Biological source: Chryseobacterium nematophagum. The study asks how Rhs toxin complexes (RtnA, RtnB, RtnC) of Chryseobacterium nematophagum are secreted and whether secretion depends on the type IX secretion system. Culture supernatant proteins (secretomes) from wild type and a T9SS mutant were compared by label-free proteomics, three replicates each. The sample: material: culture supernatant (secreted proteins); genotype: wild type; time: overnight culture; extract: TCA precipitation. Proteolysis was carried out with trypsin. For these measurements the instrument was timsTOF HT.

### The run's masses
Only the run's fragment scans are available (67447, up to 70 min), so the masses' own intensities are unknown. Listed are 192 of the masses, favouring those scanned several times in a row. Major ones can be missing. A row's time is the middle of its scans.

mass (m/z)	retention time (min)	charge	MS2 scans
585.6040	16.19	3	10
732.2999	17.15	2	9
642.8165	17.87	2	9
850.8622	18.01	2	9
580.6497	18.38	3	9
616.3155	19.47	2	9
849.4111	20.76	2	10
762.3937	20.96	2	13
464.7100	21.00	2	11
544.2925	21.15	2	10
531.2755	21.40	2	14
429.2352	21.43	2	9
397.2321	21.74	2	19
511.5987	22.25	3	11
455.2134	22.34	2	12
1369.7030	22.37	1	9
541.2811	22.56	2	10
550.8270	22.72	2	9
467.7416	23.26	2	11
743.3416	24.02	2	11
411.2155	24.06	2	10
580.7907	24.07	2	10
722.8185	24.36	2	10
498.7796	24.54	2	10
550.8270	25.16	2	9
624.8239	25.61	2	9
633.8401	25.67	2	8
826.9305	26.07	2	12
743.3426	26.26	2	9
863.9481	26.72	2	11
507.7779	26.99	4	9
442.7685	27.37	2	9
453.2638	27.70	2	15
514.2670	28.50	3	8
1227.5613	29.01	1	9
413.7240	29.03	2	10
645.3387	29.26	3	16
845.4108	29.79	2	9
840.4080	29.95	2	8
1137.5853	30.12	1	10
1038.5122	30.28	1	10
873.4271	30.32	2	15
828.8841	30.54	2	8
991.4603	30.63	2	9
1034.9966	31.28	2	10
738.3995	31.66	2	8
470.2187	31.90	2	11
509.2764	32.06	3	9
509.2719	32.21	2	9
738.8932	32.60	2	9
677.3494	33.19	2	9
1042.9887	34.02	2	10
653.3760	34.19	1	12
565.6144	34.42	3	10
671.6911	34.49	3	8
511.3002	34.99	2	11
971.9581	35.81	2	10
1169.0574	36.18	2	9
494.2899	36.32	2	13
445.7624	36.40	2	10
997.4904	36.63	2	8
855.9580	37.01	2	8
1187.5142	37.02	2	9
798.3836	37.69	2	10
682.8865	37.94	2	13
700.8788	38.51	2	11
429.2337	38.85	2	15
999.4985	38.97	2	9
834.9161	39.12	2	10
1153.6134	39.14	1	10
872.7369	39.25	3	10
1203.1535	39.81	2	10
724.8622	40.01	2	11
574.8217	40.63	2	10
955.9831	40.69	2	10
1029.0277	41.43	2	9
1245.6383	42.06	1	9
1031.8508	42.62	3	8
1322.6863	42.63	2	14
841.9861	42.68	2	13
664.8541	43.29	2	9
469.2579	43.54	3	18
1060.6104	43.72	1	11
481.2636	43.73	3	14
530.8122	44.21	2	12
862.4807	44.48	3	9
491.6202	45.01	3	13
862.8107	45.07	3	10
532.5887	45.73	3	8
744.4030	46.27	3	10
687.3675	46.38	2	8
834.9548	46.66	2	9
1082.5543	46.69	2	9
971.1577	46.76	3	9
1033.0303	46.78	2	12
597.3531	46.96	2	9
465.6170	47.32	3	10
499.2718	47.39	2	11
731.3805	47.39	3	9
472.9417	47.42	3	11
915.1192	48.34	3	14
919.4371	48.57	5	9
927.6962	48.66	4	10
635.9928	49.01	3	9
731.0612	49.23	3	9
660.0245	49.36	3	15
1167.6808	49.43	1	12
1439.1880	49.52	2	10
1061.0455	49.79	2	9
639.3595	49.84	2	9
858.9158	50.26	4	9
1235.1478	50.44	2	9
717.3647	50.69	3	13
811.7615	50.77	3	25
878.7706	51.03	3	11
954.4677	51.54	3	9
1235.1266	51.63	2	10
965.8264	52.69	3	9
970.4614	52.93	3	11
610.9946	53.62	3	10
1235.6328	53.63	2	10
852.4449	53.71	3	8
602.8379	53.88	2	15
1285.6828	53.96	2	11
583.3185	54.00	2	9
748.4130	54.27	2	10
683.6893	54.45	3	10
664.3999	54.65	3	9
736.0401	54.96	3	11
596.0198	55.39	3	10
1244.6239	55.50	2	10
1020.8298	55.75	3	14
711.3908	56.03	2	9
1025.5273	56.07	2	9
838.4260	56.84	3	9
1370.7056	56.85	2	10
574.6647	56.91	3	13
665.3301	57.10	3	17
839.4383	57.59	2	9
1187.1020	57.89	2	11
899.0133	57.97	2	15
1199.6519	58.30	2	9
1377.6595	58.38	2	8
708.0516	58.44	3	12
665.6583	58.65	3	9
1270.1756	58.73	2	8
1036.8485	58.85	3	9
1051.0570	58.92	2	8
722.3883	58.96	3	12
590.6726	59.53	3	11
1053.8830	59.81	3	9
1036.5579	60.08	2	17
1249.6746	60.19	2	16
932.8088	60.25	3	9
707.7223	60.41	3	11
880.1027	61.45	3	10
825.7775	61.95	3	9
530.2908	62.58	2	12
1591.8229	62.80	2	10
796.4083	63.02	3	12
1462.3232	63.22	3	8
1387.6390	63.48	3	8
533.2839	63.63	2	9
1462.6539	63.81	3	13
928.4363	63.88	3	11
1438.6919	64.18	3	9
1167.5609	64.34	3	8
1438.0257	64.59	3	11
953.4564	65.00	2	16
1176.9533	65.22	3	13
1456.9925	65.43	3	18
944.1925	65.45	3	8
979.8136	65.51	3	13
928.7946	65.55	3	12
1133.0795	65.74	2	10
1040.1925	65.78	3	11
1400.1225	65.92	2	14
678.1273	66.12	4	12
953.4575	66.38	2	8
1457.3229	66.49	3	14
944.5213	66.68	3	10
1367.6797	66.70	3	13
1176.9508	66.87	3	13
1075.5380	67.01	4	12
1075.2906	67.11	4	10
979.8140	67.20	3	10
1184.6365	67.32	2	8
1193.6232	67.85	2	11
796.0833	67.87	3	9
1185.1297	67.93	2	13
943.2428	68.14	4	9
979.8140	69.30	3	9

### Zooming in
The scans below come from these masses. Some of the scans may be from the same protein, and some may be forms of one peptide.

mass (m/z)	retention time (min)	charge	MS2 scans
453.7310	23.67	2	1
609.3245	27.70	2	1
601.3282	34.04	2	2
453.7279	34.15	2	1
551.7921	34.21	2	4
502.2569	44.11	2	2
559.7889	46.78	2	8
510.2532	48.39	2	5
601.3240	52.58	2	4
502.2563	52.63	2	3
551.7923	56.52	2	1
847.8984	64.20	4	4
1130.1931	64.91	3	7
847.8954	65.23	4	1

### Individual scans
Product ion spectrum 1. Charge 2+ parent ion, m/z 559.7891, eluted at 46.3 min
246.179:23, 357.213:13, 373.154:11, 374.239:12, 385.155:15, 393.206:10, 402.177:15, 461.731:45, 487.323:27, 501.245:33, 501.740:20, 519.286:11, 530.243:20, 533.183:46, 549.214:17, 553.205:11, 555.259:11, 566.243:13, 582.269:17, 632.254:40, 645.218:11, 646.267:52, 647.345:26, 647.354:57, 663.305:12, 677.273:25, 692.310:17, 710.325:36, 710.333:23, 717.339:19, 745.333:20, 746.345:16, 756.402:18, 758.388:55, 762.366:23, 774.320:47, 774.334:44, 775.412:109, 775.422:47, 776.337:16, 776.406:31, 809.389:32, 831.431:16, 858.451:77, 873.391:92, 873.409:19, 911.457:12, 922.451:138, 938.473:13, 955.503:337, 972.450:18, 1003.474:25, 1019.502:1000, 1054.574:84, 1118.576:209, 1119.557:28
Ion assignments: 1019.502 (y8), 955.503 (y8-CH4SO), 1118.576 (precursor), 922.451 (y7), 775.412 (y6), 873.391 (b7), 858.451 (y7-CH4SO), 647.354 (y5), 758.388 (y6-NH3), 646.267 (int. PM(+15.99)QC(+57.02)L), 533.183 (int. PM(+15.99)QC(+57.02)), 461.731 (y7²⁺), 632.254 (b5), 501.245 (int. C(+57.02)LQV), 487.323 (y4), 246.179 (y2), 501.740 (y8-NH3²⁺), 745.333 (b6), 530.243 (int. QC(+57.02)LQ), 717.339 (a6), 972.450 (b8), 549.214 (int. M(+15.99)QC(+57.02)L), 357.213 (y3-NH3), 374.239 (y3), 373.154 (int. PM(+15.99)Q)
Leading candidate: VPM(+15.99)QC(+57.02)LQVK, near certain
Source protein: DUF4377 domain-containing protein (D1632_09285, A0A3M7LDV6)

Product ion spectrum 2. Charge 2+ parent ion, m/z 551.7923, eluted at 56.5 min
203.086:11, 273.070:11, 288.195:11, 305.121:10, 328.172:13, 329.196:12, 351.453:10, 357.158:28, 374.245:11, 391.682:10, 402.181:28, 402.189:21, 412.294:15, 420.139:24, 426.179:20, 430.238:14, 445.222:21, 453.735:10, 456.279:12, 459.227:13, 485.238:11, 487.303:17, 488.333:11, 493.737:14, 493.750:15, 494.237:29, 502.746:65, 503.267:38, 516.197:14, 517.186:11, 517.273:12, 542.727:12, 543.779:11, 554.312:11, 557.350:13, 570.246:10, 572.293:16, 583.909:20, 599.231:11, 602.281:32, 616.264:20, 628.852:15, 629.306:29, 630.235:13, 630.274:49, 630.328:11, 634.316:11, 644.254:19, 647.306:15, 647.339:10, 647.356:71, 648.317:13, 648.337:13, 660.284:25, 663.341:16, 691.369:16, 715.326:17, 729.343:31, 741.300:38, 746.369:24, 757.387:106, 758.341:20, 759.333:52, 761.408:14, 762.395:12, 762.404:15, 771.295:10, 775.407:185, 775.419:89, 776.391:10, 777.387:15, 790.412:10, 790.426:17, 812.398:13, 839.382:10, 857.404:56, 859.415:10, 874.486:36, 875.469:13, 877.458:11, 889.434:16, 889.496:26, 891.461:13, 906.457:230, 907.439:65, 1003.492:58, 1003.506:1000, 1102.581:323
Relative to scan 1, the neutral mass is about 15.99 Da lighter. Shared peaks include that scan's y3, y5 and y6. Moved by the same mass, divided by the ion's charge: scan 1's b5 to 616.264, b6 to 729.343, b7 to 857.404, y7 to 906.457, y7²⁺ to 453.735.
Ion assignments: 1003.506 (y8), 1102.581 (precursor), 906.457 (y7), 775.407 (y6), 647.356 (y5), 857.404 (b7), 630.274 (int. PMQC(+57.02)L), 729.343 (b6), 357.158 (int. PMQ), 402.181 (int. QC(+57.02)L), 420.139 (int. MQC(+57.02)), 445.222 (y7-NH3²⁺), 758.341 (int. PMQC(+57.02)LQ), 616.264 (b5), 889.434 (y7-NH3), 493.750 (y8-NH3²⁺), 328.172 (b3), 374.245 (y3), 630.328 (y5-NH3), 599.231 (b5-NH3), 453.735 (y7²⁺), 839.382 (b7-H2O)
Leading candidate: VPMQC(+57.02)LQVK, near certain
Source protein: DUF4377 domain-containing protein (D1632_09285, A0A3M7LDV6)

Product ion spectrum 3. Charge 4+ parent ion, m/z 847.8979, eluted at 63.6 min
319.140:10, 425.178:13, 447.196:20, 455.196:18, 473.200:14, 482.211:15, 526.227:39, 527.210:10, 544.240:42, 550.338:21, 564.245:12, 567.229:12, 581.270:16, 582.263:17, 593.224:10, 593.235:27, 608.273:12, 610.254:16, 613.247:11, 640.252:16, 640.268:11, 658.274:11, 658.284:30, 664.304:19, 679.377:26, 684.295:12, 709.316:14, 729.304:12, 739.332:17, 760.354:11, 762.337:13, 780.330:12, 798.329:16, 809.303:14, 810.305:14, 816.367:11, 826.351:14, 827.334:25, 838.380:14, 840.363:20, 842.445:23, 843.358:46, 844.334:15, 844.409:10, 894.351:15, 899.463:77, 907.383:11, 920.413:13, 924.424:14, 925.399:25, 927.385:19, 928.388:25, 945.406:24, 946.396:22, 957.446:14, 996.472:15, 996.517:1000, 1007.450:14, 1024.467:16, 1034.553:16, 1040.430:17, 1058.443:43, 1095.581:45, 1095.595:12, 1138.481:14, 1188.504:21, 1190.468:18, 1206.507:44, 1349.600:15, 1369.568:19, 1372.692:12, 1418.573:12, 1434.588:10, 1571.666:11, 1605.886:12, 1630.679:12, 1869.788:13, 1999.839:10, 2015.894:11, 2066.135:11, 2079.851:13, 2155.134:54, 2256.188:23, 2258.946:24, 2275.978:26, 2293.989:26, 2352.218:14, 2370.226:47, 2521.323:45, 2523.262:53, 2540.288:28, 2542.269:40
Ion assignments: 996.517 (y8), 899.463 (y7), 1095.581 (y9), 1206.507 (b10), 544.240 (b5), 526.227 (b5-H2O), 658.284 (b6), 2293.989 (b19), 2275.978 (b19-H2O), 679.377 (y5), 827.334 (b7-NH3), 928.388 (b8-NH3), 945.406 (b8), 842.445 (y6), 1188.504 (b10-H2O), 550.338 (y4), 447.196 (int. QGFN), 1369.568 (b11), 927.385 (b8-H2O), 455.196 (b4-H2O), 610.254 (int. PGYEY), 709.316 (int. PGYEYV), 473.200 (b4), 826.351 (b7-H2O), 1869.788 (b16), 1372.692 (y11), 1571.666 (b13), 640.268 (b6-H2O), 1999.839 (b17-NH3), 844.409 (y14-NH3²⁺), 527.210 (b5-NH3), 319.140 (int. GFN)
Leading candidate: ETQNANWTNFYSN(+0.98)IQGFNYVPGYEYVLR, toss-up; ETQNANWTNFYSNIQ(+0.98)GFNYVPGYEYVLR, long shot; ETQNANWTNFYSNIQGFNYVPGYEYVLR with an M+1 precursor, long shot
Source protein: DUF4377 domain-containing protein (D1632_09285, A0A3M7LDV6)

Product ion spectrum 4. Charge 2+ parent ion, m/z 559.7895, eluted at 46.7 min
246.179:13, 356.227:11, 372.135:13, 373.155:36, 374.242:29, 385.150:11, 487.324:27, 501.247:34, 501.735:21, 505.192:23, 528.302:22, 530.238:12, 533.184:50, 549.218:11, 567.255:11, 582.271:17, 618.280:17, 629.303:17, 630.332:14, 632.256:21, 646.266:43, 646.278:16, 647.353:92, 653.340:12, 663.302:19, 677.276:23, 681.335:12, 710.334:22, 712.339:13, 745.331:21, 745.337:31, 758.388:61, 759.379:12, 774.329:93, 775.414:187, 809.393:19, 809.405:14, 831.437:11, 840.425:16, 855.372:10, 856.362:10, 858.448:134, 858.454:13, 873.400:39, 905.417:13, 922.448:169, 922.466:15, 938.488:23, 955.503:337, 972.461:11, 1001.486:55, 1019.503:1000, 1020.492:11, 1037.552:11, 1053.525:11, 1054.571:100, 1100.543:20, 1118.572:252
Same precursor as scan 1 and at about the same time. Shared peaks include scan 1's b8, y2, y3, y4, y5, y6, y7 and y8.
Ion assignments: 1019.503 (y8), 955.503 (y8-CH4SO), 1118.572 (precursor), 775.414 (y6), 922.448 (y7), 858.448 (y7-CH4SO), 774.329 (int. PM(+15.99)QC(+57.02)LQ), 647.353 (y5), 758.388 (y6-NH3), 533.184 (int. PM(+15.99)QC(+57.02)), 646.266 (int. PM(+15.99)QC(+57.02)L), 873.400 (b7), 373.155 (int. PM(+15.99)Q), 501.247 (int. C(+57.02)LQV), 745.337 (b6), 374.242 (y3), 487.324 (y4), 632.256 (b5), 501.735 (y8-NH3²⁺), 809.393 (b7-CH4SO), 630.332 (y5-NH3), 905.417 (y7-NH3), 246.179 (y2), 530.238 (int. QC(+57.02)LQ), 681.335 (b6-CH4SO), 972.461 (b8), 549.218 (int. M(+15.99)QC(+57.02)L), 356.227 (y3-H2O), 855.372 (b7-H2O), 856.362 (b7-NH3)
Leading candidate: VPM(+15.99)QC(+57.02)LQVK, near certain
Source protein: DUF4377 domain-containing protein (D1632_09285, A0A3M7LDV6)

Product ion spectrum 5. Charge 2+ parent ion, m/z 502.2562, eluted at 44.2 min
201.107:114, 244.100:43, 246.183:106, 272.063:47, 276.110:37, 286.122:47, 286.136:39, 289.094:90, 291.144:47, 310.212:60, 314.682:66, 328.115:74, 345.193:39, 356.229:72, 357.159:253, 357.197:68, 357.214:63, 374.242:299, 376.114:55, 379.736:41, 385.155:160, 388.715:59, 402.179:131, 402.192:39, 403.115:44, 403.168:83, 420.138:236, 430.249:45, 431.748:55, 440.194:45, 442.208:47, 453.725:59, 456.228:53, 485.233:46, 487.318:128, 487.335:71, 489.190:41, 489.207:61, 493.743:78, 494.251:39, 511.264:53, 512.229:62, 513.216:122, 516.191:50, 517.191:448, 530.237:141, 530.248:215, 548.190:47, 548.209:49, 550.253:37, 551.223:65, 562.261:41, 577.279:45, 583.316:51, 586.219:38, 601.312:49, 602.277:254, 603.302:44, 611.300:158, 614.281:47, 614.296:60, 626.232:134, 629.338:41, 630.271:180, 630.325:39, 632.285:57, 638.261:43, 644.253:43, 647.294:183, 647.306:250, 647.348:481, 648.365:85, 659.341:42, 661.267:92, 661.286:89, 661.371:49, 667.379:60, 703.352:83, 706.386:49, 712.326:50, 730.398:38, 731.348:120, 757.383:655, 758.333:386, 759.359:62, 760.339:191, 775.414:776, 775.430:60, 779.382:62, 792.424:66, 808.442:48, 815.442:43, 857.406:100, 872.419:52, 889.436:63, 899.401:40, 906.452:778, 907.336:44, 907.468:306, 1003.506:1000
Compared with scan 2, the neutral mass is about 99.07 Da lighter. The peaks in common include that scan's y3, y5, y6, y7 and y7²⁺. Moved by the same mass: that scan's b5 to 517.191 (b4 here), b6 to 630.271 (b5 here), b7 to 758.333 (b6 here).
Ion assignments: 1003.506 (precursor), 906.452 (y7), 775.414 (y6), 647.348 (y5), 517.191 (b4), 758.333 (b6), 374.242 (y3), 602.277 (a5), 357.159 (b3), 420.138 (int. MQC(+57.02)), 630.271 (b5), 530.237 (int. QC(+57.02)LQ), 402.179 (int. QC(+57.02)L), 487.318 (y4), 201.107 (a2), 246.183 (y2), 857.406 (b7), 493.743 (precursor-NH3²⁺), 356.229 (y3-H2O), 357.214 (y3-NH3), 889.436 (y7-NH3), 453.725 (y7²⁺), 630.325 (y5-NH3)
Leading candidate: PMQC(+57.02)LQVK, near certain
Source protein: DUF4377 domain-containing protein (D1632_09285, A0A3M7LDV6)

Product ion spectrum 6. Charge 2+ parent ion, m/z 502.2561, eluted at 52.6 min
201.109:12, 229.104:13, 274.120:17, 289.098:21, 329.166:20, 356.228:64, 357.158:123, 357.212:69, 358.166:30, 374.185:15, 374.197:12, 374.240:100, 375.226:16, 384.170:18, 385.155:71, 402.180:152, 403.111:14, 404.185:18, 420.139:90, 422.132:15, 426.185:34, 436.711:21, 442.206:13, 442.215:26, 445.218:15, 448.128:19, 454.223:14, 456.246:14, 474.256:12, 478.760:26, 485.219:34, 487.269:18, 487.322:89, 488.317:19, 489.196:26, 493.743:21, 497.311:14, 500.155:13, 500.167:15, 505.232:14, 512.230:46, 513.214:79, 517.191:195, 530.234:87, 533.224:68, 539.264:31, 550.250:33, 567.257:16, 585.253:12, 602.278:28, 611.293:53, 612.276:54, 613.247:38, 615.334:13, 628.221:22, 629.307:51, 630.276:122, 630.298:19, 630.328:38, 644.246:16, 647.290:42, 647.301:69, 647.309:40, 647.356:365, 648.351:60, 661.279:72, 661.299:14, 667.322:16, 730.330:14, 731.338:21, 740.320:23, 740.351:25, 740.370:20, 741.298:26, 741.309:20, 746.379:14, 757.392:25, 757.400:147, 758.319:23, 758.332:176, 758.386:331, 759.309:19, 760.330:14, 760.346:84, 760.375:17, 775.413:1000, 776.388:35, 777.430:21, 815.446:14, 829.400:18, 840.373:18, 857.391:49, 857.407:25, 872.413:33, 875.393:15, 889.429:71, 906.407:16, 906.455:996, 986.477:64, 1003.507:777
The same precursor as scan 5, but 8 min later. The peaks in common include scan 5's b5, b6, b7, y3, y4, y5, y6 and y7.
Ion assignments: 775.413 (y6), 906.455 (y7), 1003.507 (precursor), 647.356 (y5), 758.386 (y6-NH3), 517.191 (b4), 758.332 (b6), 402.180 (int. QC(+57.02)L), 357.158 (b3), 630.276 (b5), 374.240 (y3), 420.139 (int. MQC(+57.02)), 487.322 (y4), 889.429 (y7-NH3), 357.212 (y3-NH3), 533.224 (int. MQC(+57.02)L), 356.228 (y3-H2O), 613.247 (b5-NH3), 630.328 (y5-NH3), 602.278 (a5), 489.196 (a4), 857.407 (b7), 740.320 (b6-H2O), 493.743 (precursor-NH3²⁺), 289.098 (int. QC(+57.02)), 329.166 (a3), 741.309 (b6-NH3), 840.373 (b7-NH3), 274.120 (int. C(+57.02)L), 500.167 (b4-NH3), 445.218 (y7-NH3²⁺), 229.104 (b2), 201.109 (a2)
Leading candidate: PMQC(+57.02)LQVK, near certain
Source protein: DUF4377 domain-containing protein (D1632_09285, A0A3M7LDV6)

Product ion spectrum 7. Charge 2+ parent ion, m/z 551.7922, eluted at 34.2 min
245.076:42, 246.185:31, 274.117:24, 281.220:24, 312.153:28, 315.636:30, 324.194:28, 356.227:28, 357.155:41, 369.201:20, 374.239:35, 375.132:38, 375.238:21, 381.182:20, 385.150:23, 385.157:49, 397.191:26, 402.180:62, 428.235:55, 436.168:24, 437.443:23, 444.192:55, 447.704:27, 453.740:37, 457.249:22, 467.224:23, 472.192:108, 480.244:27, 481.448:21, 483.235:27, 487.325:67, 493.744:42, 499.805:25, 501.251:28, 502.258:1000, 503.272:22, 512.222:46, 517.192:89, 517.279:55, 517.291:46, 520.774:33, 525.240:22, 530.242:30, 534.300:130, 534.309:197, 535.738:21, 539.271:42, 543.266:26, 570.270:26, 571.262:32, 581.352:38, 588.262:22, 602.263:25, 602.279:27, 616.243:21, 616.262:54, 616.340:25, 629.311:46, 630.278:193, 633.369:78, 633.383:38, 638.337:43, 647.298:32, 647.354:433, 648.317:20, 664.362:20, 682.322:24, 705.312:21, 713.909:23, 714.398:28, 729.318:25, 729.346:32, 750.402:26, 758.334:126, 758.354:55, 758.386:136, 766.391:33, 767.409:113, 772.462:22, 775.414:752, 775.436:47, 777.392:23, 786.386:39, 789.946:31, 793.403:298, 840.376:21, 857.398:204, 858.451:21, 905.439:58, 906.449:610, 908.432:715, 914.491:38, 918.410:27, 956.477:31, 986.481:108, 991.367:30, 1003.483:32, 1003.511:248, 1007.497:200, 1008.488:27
Same precursor as scan 2, but 22 min earlier. Shared peaks include that scan's b5, b6, b7, y3, y5, y6, y7 and y8.
Ion assignments: 502.258 (y8²⁺), 775.414 (y6), 906.449 (y7), 647.354 (y5), 1003.511 (y8), 857.398 (b7), 630.278 (int. PMQC(+57.02)L), 758.386 (y6-NH3), 758.334 (int. PMQC(+57.02)LQ), 986.481 (y8-NH3), 517.192 (int. PMQC(+57.02)), 487.325 (y4), 402.180 (int. QC(+57.02)L), 616.262 (b5), 493.744 (y8-NH3²⁺), 374.239 (y3), 729.346 (b6), 246.185 (y2), 956.477 (b8), 530.242 (int. QC(+57.02)LQ), 501.251 (int. C(+57.02)LQV), 356.227 (y3-H2O), 588.262 (a5), 840.376 (b7-NH3)
Leading candidate: VPMQC(+57.02)LQVK, near certain
Source protein: DUF4377 domain-containing protein (D1632_09285, A0A3M7LDV6)

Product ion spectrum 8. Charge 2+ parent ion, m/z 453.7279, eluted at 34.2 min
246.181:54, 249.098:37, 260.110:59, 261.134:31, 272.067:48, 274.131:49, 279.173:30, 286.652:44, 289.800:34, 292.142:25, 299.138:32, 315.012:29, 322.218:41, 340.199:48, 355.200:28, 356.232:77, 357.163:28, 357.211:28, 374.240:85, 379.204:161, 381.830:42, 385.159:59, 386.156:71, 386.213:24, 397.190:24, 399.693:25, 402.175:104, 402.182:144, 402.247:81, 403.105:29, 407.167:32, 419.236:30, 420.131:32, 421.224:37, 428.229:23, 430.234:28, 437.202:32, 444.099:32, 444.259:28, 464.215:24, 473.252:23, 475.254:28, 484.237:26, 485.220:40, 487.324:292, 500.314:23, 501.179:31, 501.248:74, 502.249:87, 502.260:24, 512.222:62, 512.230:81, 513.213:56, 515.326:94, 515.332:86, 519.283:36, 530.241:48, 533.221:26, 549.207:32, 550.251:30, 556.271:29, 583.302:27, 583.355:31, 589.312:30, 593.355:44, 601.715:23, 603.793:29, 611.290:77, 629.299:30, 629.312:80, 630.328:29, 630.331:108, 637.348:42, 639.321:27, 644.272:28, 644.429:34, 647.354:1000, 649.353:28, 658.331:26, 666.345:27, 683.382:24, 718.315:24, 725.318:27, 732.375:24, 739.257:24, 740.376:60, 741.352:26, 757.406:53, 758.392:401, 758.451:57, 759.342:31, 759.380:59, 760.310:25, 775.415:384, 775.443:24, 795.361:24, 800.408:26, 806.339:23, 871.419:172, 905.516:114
Relative to scan 6, this peptide measures about 97.06 Da lighter. Shared peaks include that scan's y3, y4, y5 and y6. Shifted by that mass: scan 6's b3 to 260.110 (b2 here), b5 to 533.221 (b4 here).
Ion assignments: 647.354 (y5), 758.392 (y6-NH3), 775.415 (y6), 487.324 (y4), 402.182 (int. QC(+57.02)L), 374.240 (y3), 356.232 (y3-H2O), 501.248 (int. C(+57.02)LQV), 260.110 (b2), 246.181 (y2), 530.241 (int. QC(+57.02)LQ), 630.328 (y5-NH3), 357.211 (y3-NH3), 533.221 (b4)
Leading candidate: MQC(+57.02)LQVK, near certain
Source protein: DUF4377 domain-containing protein (D1632_09285, A0A3M7LDV6)

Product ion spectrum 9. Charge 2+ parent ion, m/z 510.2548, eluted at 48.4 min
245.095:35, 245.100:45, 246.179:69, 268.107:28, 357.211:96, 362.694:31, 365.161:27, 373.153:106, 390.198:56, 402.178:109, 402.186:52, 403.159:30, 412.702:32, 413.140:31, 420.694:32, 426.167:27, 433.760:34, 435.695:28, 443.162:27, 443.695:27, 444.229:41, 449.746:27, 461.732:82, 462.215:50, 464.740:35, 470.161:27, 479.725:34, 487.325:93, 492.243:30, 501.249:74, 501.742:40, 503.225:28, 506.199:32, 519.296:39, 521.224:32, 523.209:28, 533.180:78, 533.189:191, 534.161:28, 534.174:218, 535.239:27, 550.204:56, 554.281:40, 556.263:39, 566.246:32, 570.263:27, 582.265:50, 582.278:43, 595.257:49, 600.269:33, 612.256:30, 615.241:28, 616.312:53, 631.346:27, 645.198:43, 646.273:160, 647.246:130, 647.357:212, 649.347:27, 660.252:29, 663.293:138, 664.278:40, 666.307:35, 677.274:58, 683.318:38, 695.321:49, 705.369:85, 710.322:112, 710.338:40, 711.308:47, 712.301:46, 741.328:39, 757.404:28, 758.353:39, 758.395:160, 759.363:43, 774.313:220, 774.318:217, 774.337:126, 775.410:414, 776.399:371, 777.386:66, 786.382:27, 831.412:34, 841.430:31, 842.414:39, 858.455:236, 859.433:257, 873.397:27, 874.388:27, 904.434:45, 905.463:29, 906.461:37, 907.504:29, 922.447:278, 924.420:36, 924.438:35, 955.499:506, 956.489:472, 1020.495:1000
Relative to scan 5, this peptide measures about 16.00 Da heavier. The peaks in common include that scan's y2, y4, y5 and y6. Shifted by that mass: that scan's b3 to 373.153, b4 to 533.189, b5 to 646.273, b6 to 774.337, b7 to 873.397.
Ion assignments: 775.410 (y6), 922.447 (y7), 858.455 (y7-CH4SO), 647.357 (y5), 533.189 (b4), 646.273 (b5), 758.395 (y6-NH3), 774.337 (b6), 402.178 (int. QC(+57.02)L), 373.153 (b3), 357.211 (y3-NH3), 487.325 (y4), 461.732 (y7²⁺), 501.249 (precursor-H2O²⁺), 246.179 (y2), 501.742 (precursor-NH3²⁺), 245.095 (b2), 873.397 (b7)
Leading candidate: PM(+15.99)QC(+57.02)LQVK, near certain
Source protein: DUF4377 domain-containing protein (D1632_09285, A0A3M7LDV6)

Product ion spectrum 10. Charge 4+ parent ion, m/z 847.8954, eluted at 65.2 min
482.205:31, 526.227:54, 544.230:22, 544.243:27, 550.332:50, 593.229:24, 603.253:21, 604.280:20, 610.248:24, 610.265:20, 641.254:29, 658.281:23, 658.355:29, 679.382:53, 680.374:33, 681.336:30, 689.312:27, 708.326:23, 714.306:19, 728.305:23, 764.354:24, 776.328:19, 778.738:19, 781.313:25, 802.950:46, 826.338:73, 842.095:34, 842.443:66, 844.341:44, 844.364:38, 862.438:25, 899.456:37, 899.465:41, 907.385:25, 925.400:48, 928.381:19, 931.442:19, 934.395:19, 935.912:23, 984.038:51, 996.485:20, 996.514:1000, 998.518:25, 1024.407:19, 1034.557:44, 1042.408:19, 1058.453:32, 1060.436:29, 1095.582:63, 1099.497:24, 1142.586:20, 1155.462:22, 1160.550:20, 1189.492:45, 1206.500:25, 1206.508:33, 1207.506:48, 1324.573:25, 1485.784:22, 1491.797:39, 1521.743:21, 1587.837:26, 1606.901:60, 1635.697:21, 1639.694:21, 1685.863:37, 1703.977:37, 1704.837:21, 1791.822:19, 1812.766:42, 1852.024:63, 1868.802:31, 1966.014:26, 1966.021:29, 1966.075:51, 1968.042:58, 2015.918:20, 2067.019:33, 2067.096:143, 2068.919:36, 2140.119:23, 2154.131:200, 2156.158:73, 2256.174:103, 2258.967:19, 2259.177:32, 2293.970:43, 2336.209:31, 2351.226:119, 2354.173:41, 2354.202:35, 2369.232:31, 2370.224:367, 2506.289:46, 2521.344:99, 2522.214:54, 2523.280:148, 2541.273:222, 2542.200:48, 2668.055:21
Ion assignments: 996.514 (y8), 826.338 (b7-H2O), 842.443 (y6), 1095.582 (y9), 526.227 (b5-H2O), 679.382 (y5), 550.332 (y4), 1207.506 (b10), 1189.492 (b10-H2O), 2293.970 (b19), 1812.766 (b15), 899.465 (y7), 844.364 (b7), 482.205 (int. GFNY), 1060.436 (b9), 641.254 (b6-NH3), 544.243 (b5), 610.248 (int. PGYEY), 658.281 (b6), 1704.837 (y14), 928.381 (b8-NH3), 1042.408 (b9-H2O)
Leading candidate: ETQNANWTN(+0.98)FYSNIQGFNYVPGYEYVLR, likely
Source protein: DUF4377 domain-containing protein (D1632_09285, A0A3M7LDV6), if the peptide is right

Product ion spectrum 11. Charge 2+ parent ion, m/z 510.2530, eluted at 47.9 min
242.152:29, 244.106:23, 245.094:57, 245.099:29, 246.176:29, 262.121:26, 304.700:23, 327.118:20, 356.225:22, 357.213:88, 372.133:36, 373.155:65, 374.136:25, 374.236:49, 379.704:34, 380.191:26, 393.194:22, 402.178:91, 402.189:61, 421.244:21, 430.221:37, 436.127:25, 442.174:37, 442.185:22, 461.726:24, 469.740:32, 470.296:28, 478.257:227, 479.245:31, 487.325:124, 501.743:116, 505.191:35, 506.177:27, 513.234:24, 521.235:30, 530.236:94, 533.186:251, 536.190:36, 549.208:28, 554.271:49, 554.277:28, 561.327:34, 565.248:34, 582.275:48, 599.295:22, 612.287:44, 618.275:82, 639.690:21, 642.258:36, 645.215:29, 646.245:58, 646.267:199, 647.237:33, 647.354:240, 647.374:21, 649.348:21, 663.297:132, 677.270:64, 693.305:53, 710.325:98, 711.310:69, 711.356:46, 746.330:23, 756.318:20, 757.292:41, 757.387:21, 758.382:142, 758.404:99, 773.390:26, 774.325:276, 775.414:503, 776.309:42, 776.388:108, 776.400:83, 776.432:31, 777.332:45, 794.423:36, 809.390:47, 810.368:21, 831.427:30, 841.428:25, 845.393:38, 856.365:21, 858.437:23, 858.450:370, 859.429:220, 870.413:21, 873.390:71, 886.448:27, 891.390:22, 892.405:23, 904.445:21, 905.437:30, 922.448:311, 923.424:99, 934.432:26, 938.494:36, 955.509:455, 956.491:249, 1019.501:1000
Same precursor as scan 9 and at about the same time. Shared peaks include scan 9's b6, b7, y2, y4, y5, y6, y7 and y7²⁺.
Ion assignments: 1019.501 (precursor), 775.414 (y6), 858.450 (y7-CH4SO), 922.448 (y7), 774.325 (b6), 533.186 (b4), 647.354 (y5), 478.257 (precursor-CH4SO²⁺), 646.267 (b5), 758.382 (y6-NH3), 487.325 (y4), 501.743 (precursor-NH3²⁺), 710.325 (b6-CH4SO), 530.236 (int. QC(+57.02)LQ), 402.178 (int. QC(+57.02)L), 357.213 (y3-NH3), 618.275 (a5), 873.390 (b7), 373.155 (b3), 245.094 (b2), 374.236 (y3), 809.390 (b7-CH4SO), 757.292 (b6-NH3), 505.191 (a4), 379.704 (y6-NH3²⁺), 905.437 (y7-NH3), 246.176 (y2), 470.296 (y4-NH3), 461.726 (y7²⁺), 746.330 (a6), 356.225 (y3-H2O), 856.365 (b7-NH3), 756.318 (b6-H2O)
Leading candidate: PM(+15.99)QC(+57.02)LQVK, near certain
Source protein: DUF4377 domain-containing protein (D1632_09285, A0A3M7LDV6)

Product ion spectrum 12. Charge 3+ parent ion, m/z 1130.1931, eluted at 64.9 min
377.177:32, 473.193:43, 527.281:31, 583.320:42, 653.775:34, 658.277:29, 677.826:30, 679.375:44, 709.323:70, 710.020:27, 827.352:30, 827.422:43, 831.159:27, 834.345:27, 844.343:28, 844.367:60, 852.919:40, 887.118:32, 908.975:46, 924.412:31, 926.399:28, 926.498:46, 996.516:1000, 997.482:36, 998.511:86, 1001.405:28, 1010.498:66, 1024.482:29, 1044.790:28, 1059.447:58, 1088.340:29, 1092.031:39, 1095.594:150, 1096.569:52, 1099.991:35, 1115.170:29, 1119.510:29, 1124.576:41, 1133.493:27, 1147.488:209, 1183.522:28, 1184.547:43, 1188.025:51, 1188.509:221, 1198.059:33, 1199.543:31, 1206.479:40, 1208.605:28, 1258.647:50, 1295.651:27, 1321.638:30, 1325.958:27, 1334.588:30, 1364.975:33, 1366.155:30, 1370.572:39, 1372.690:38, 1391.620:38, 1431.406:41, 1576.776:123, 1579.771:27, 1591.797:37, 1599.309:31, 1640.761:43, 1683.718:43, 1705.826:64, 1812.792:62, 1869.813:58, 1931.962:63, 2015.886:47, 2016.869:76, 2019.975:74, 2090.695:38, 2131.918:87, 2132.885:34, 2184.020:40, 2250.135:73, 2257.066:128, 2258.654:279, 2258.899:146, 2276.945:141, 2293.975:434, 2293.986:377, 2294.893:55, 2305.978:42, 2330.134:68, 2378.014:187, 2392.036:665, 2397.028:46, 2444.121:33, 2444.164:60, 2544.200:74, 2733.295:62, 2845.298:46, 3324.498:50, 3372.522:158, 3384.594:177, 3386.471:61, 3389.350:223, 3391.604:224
Ion assignments: 996.516 (y8), 2293.975 (b19), 1188.509 (b10-H2O), 1095.594 (y9), 2276.945 (b19-NH3), 1576.776 (y13), 2016.869 (b17), 2019.975 (y17), 709.323 (int. PGYEYV), 2330.134 (y19), 1010.498 (y17²⁺), 1705.826 (y14), 1812.792 (b15), 844.367 (b7), 2444.164 (y20), 1059.447 (b9), 1869.813 (b16), 1258.647 (y10), 2845.298 (y23), 679.375 (y5), 473.193 (b4), 1683.718 (b14), 1092.031 (y18²⁺), 1372.690 (y11), 1366.155 (y22²⁺), 658.277 (b6)
Leading candidate: ETQNANWTNFYSNIQ(+0.98)GFNYVPGYEYVLR, very likely; ETQNANWTNFYSN(+0.98)IQGFNYVPGYEYVLR, long shot
Source protein: DUF4377 domain-containing protein (D1632_09285, A0A3M7LDV6)

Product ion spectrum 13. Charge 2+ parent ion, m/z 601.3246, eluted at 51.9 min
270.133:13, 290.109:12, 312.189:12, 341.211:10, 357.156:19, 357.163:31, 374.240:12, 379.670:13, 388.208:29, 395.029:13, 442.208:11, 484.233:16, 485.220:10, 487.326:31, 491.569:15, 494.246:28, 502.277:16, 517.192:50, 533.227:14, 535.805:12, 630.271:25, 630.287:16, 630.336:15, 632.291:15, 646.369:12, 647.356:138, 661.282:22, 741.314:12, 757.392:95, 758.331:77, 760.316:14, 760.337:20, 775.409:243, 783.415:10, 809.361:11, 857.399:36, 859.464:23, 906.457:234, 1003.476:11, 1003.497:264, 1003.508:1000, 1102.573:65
Relative to scan 2, the neutral mass is about 99.06 Da heavier. The peaks in common include that scan's y3, y5, y6, y7 and y8.
Ion assignments: 1003.508 (y8), 775.409 (y6), 906.457 (y7), 647.356 (y5), 758.331 (int. PMQC(+57.02)LQ), 1102.573 (y9), 517.192 (int. PMQC(+57.02)), 487.326 (y4), 388.208 (y6²⁺), 630.271 (int. PMQC(+57.02)L), 630.336 (y5-NH3), 374.240 (y3)
Leading candidate: VVPMQC(+57.02)LQVK, near certain
Source protein: DUF4377 domain-containing protein (D1632_09285, A0A3M7LDV6)

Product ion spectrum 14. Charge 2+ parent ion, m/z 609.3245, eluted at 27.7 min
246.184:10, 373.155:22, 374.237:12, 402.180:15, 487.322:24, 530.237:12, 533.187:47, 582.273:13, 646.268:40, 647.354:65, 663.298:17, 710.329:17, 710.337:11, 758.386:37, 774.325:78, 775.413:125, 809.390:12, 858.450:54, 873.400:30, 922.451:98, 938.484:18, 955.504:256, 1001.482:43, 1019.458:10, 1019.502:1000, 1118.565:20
Against scan 13, this peptide measures about 16.00 Da heavier. Recurring here: scan 13's y3, y4, y5 and y6. Moved by the same mass: that scan's y7 to 922.451, y8 to 1019.502, y9 to 1118.565.
Ion assignments: 1019.502 (y8), 955.504 (y8-CH4SO), 775.413 (y6), 922.451 (y7), 774.325 (int. PM(+15.99)QC(+57.02)LQ), 647.354 (y5), 858.450 (y7-CH4SO), 533.187 (int. PM(+15.99)QC(+57.02)), 646.268 (int. PM(+15.99)QC(+57.02)L), 758.386 (y6-NH3), 487.322 (y4), 373.155 (int. PM(+15.99)Q), 1118.565 (y9), 402.180 (int. QC(+57.02)L), 374.237 (y3), 530.237 (int. QC(+57.02)LQ), 246.184 (y2)
Leading candidate: VVPM(+15.99)QC(+57.02)LQVK, near certain
Source protein: DUF4377 domain-containing protein (D1632_09285, A0A3M7LDV6)

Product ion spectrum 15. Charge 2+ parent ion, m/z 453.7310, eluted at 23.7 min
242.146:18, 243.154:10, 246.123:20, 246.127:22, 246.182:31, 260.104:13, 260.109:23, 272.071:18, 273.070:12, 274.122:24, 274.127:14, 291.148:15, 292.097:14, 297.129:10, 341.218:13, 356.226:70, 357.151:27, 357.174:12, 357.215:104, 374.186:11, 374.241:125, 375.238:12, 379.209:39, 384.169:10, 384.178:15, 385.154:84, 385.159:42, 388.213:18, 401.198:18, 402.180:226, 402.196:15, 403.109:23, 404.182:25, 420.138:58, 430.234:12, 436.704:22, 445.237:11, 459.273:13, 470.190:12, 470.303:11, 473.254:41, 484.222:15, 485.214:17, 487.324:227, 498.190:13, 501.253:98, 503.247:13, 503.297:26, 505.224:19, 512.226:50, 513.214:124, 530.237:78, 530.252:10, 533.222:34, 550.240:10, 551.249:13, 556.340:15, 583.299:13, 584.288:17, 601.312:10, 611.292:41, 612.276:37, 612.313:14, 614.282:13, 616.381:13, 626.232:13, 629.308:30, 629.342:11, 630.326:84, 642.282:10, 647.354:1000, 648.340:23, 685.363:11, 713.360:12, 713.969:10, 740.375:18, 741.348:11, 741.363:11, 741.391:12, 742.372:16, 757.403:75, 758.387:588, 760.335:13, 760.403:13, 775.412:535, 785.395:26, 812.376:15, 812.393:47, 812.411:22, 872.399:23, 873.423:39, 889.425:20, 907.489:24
Same precursor as scan 8, but 10 min earlier. Shared peaks include scan 8's b2, b4, y2, y3, y4, y5 and y6.
Ion assignments: 647.354 (y5), 758.387 (y6-NH3), 775.412 (y6), 487.324 (y4), 402.180 (int. QC(+57.02)L), 374.241 (y3), 357.215 (y3-NH3), 501.253 (int. C(+57.02)LQV), 630.326 (y5-NH3), 530.237 (int. QC(+57.02)LQ), 420.138 (b3), 533.222 (b4), 246.182 (y2), 274.122 (int. C(+57.02)L), 403.109 (b3-NH3), 246.127 (int. C(+57.02)L-CO), 505.224 (a4), 388.213 (y6²⁺), 341.218 (int. LQV), 260.104 (b2), 470.303 (y4-NH3)
Leading candidate: MQC(+57.02)LQVK, near certain
Source protein: DUF4377 domain-containing protein (D1632_09285, A0A3M7LDV6)

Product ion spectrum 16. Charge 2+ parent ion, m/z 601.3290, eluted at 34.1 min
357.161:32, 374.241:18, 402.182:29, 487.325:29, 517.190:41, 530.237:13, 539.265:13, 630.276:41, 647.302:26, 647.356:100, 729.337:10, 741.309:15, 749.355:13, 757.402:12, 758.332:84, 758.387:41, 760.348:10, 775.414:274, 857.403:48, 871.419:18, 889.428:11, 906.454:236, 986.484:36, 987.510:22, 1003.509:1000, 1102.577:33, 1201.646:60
Same precursor as scan 13, but 18 min earlier. Shared peaks include scan 13's y3, y4, y5, y6, y7, y8 and y9.
Ion assignments: 1003.509 (y8), 775.414 (y6), 906.454 (y7), 647.356 (y5), 758.332 (int. PMQC(+57.02)LQ), 1201.646 (precursor), 630.276 (int. PMQC(+57.02)L), 517.190 (int. PMQC(+57.02)), 758.387 (y6-NH3), 986.484 (y8-NH3), 1102.577 (y9), 357.161 (int. PMQ), 487.325 (y4), 402.182 (int. QC(+57.02)L), 374.241 (y3), 530.237 (int. QC(+57.02)LQ), 889.428 (y7-NH3)
Leading candidate: VVPMQC(+57.02)LQVK, near certain
Source protein: DUF4377 domain-containing protein (D1632_09285, A0A3M7LDV6)

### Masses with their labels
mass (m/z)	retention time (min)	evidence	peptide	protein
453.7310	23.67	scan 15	MQC(+57.02)LQVK	DUF4377 domain-containing protein (A0A3M7LDV6)
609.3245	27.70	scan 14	VVPM(+15.99)QC(+57.02)LQVK	DUF4377 domain-containing protein (A0A3M7LDV6)
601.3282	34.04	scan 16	VVPMQC(+57.02)LQVK	DUF4377 domain-containing protein (A0A3M7LDV6)
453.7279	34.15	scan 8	MQC(+57.02)LQVK	DUF4377 domain-containing protein (A0A3M7LDV6)
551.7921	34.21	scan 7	VPMQC(+57.02)LQVK	DUF4377 domain-containing protein (A0A3M7LDV6)
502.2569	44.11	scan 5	PMQC(+57.02)LQVK	DUF4377 domain-containing protein (A0A3M7LDV6)
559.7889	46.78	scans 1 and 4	VPM(+15.99)QC(+57.02)LQVK	DUF4377 domain-containing protein (A0A3M7LDV6)
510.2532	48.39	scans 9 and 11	PM(+15.99)QC(+57.02)LQVK	DUF4377 domain-containing protein (A0A3M7LDV6)
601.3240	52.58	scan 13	VVPMQC(+57.02)LQVK	DUF4377 domain-containing protein (A0A3M7LDV6)
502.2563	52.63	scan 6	PMQC(+57.02)LQVK	DUF4377 domain-containing protein (A0A3M7LDV6)
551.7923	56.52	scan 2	VPMQC(+57.02)LQVK	DUF4377 domain-containing protein (A0A3M7LDV6)
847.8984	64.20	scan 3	ETQNANWTNFYSN(+0.98)IQGFNYVPGYEYVLR (modification uncertain)	DUF4377 domain-containing protein (A0A3M7LDV6)
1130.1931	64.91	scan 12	ETQNANWTNFYSNIQ(+0.98)GFNYVPGYEYVLR (site uncertain)	DUF4377 domain-containing protein (A0A3M7LDV6)
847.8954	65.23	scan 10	ETQNANWTN(+0.98)FYSNIQGFNYVPGYEYVLR (uncertain)	DUF4377 domain-containing protein (A0A3M7LDV6), if the peptide is right

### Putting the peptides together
- Scans 1, 2, 3, 4, 5, 6, 7, 8, 9, 11, 12, 13, 14, 15 and 16: 5 peptides of DUF4377 domain-containing protein (D1632_09285, A0A3M7LDV6). These scans cover residues 54-91 of its 120 residues. Scan 10 may belong here too.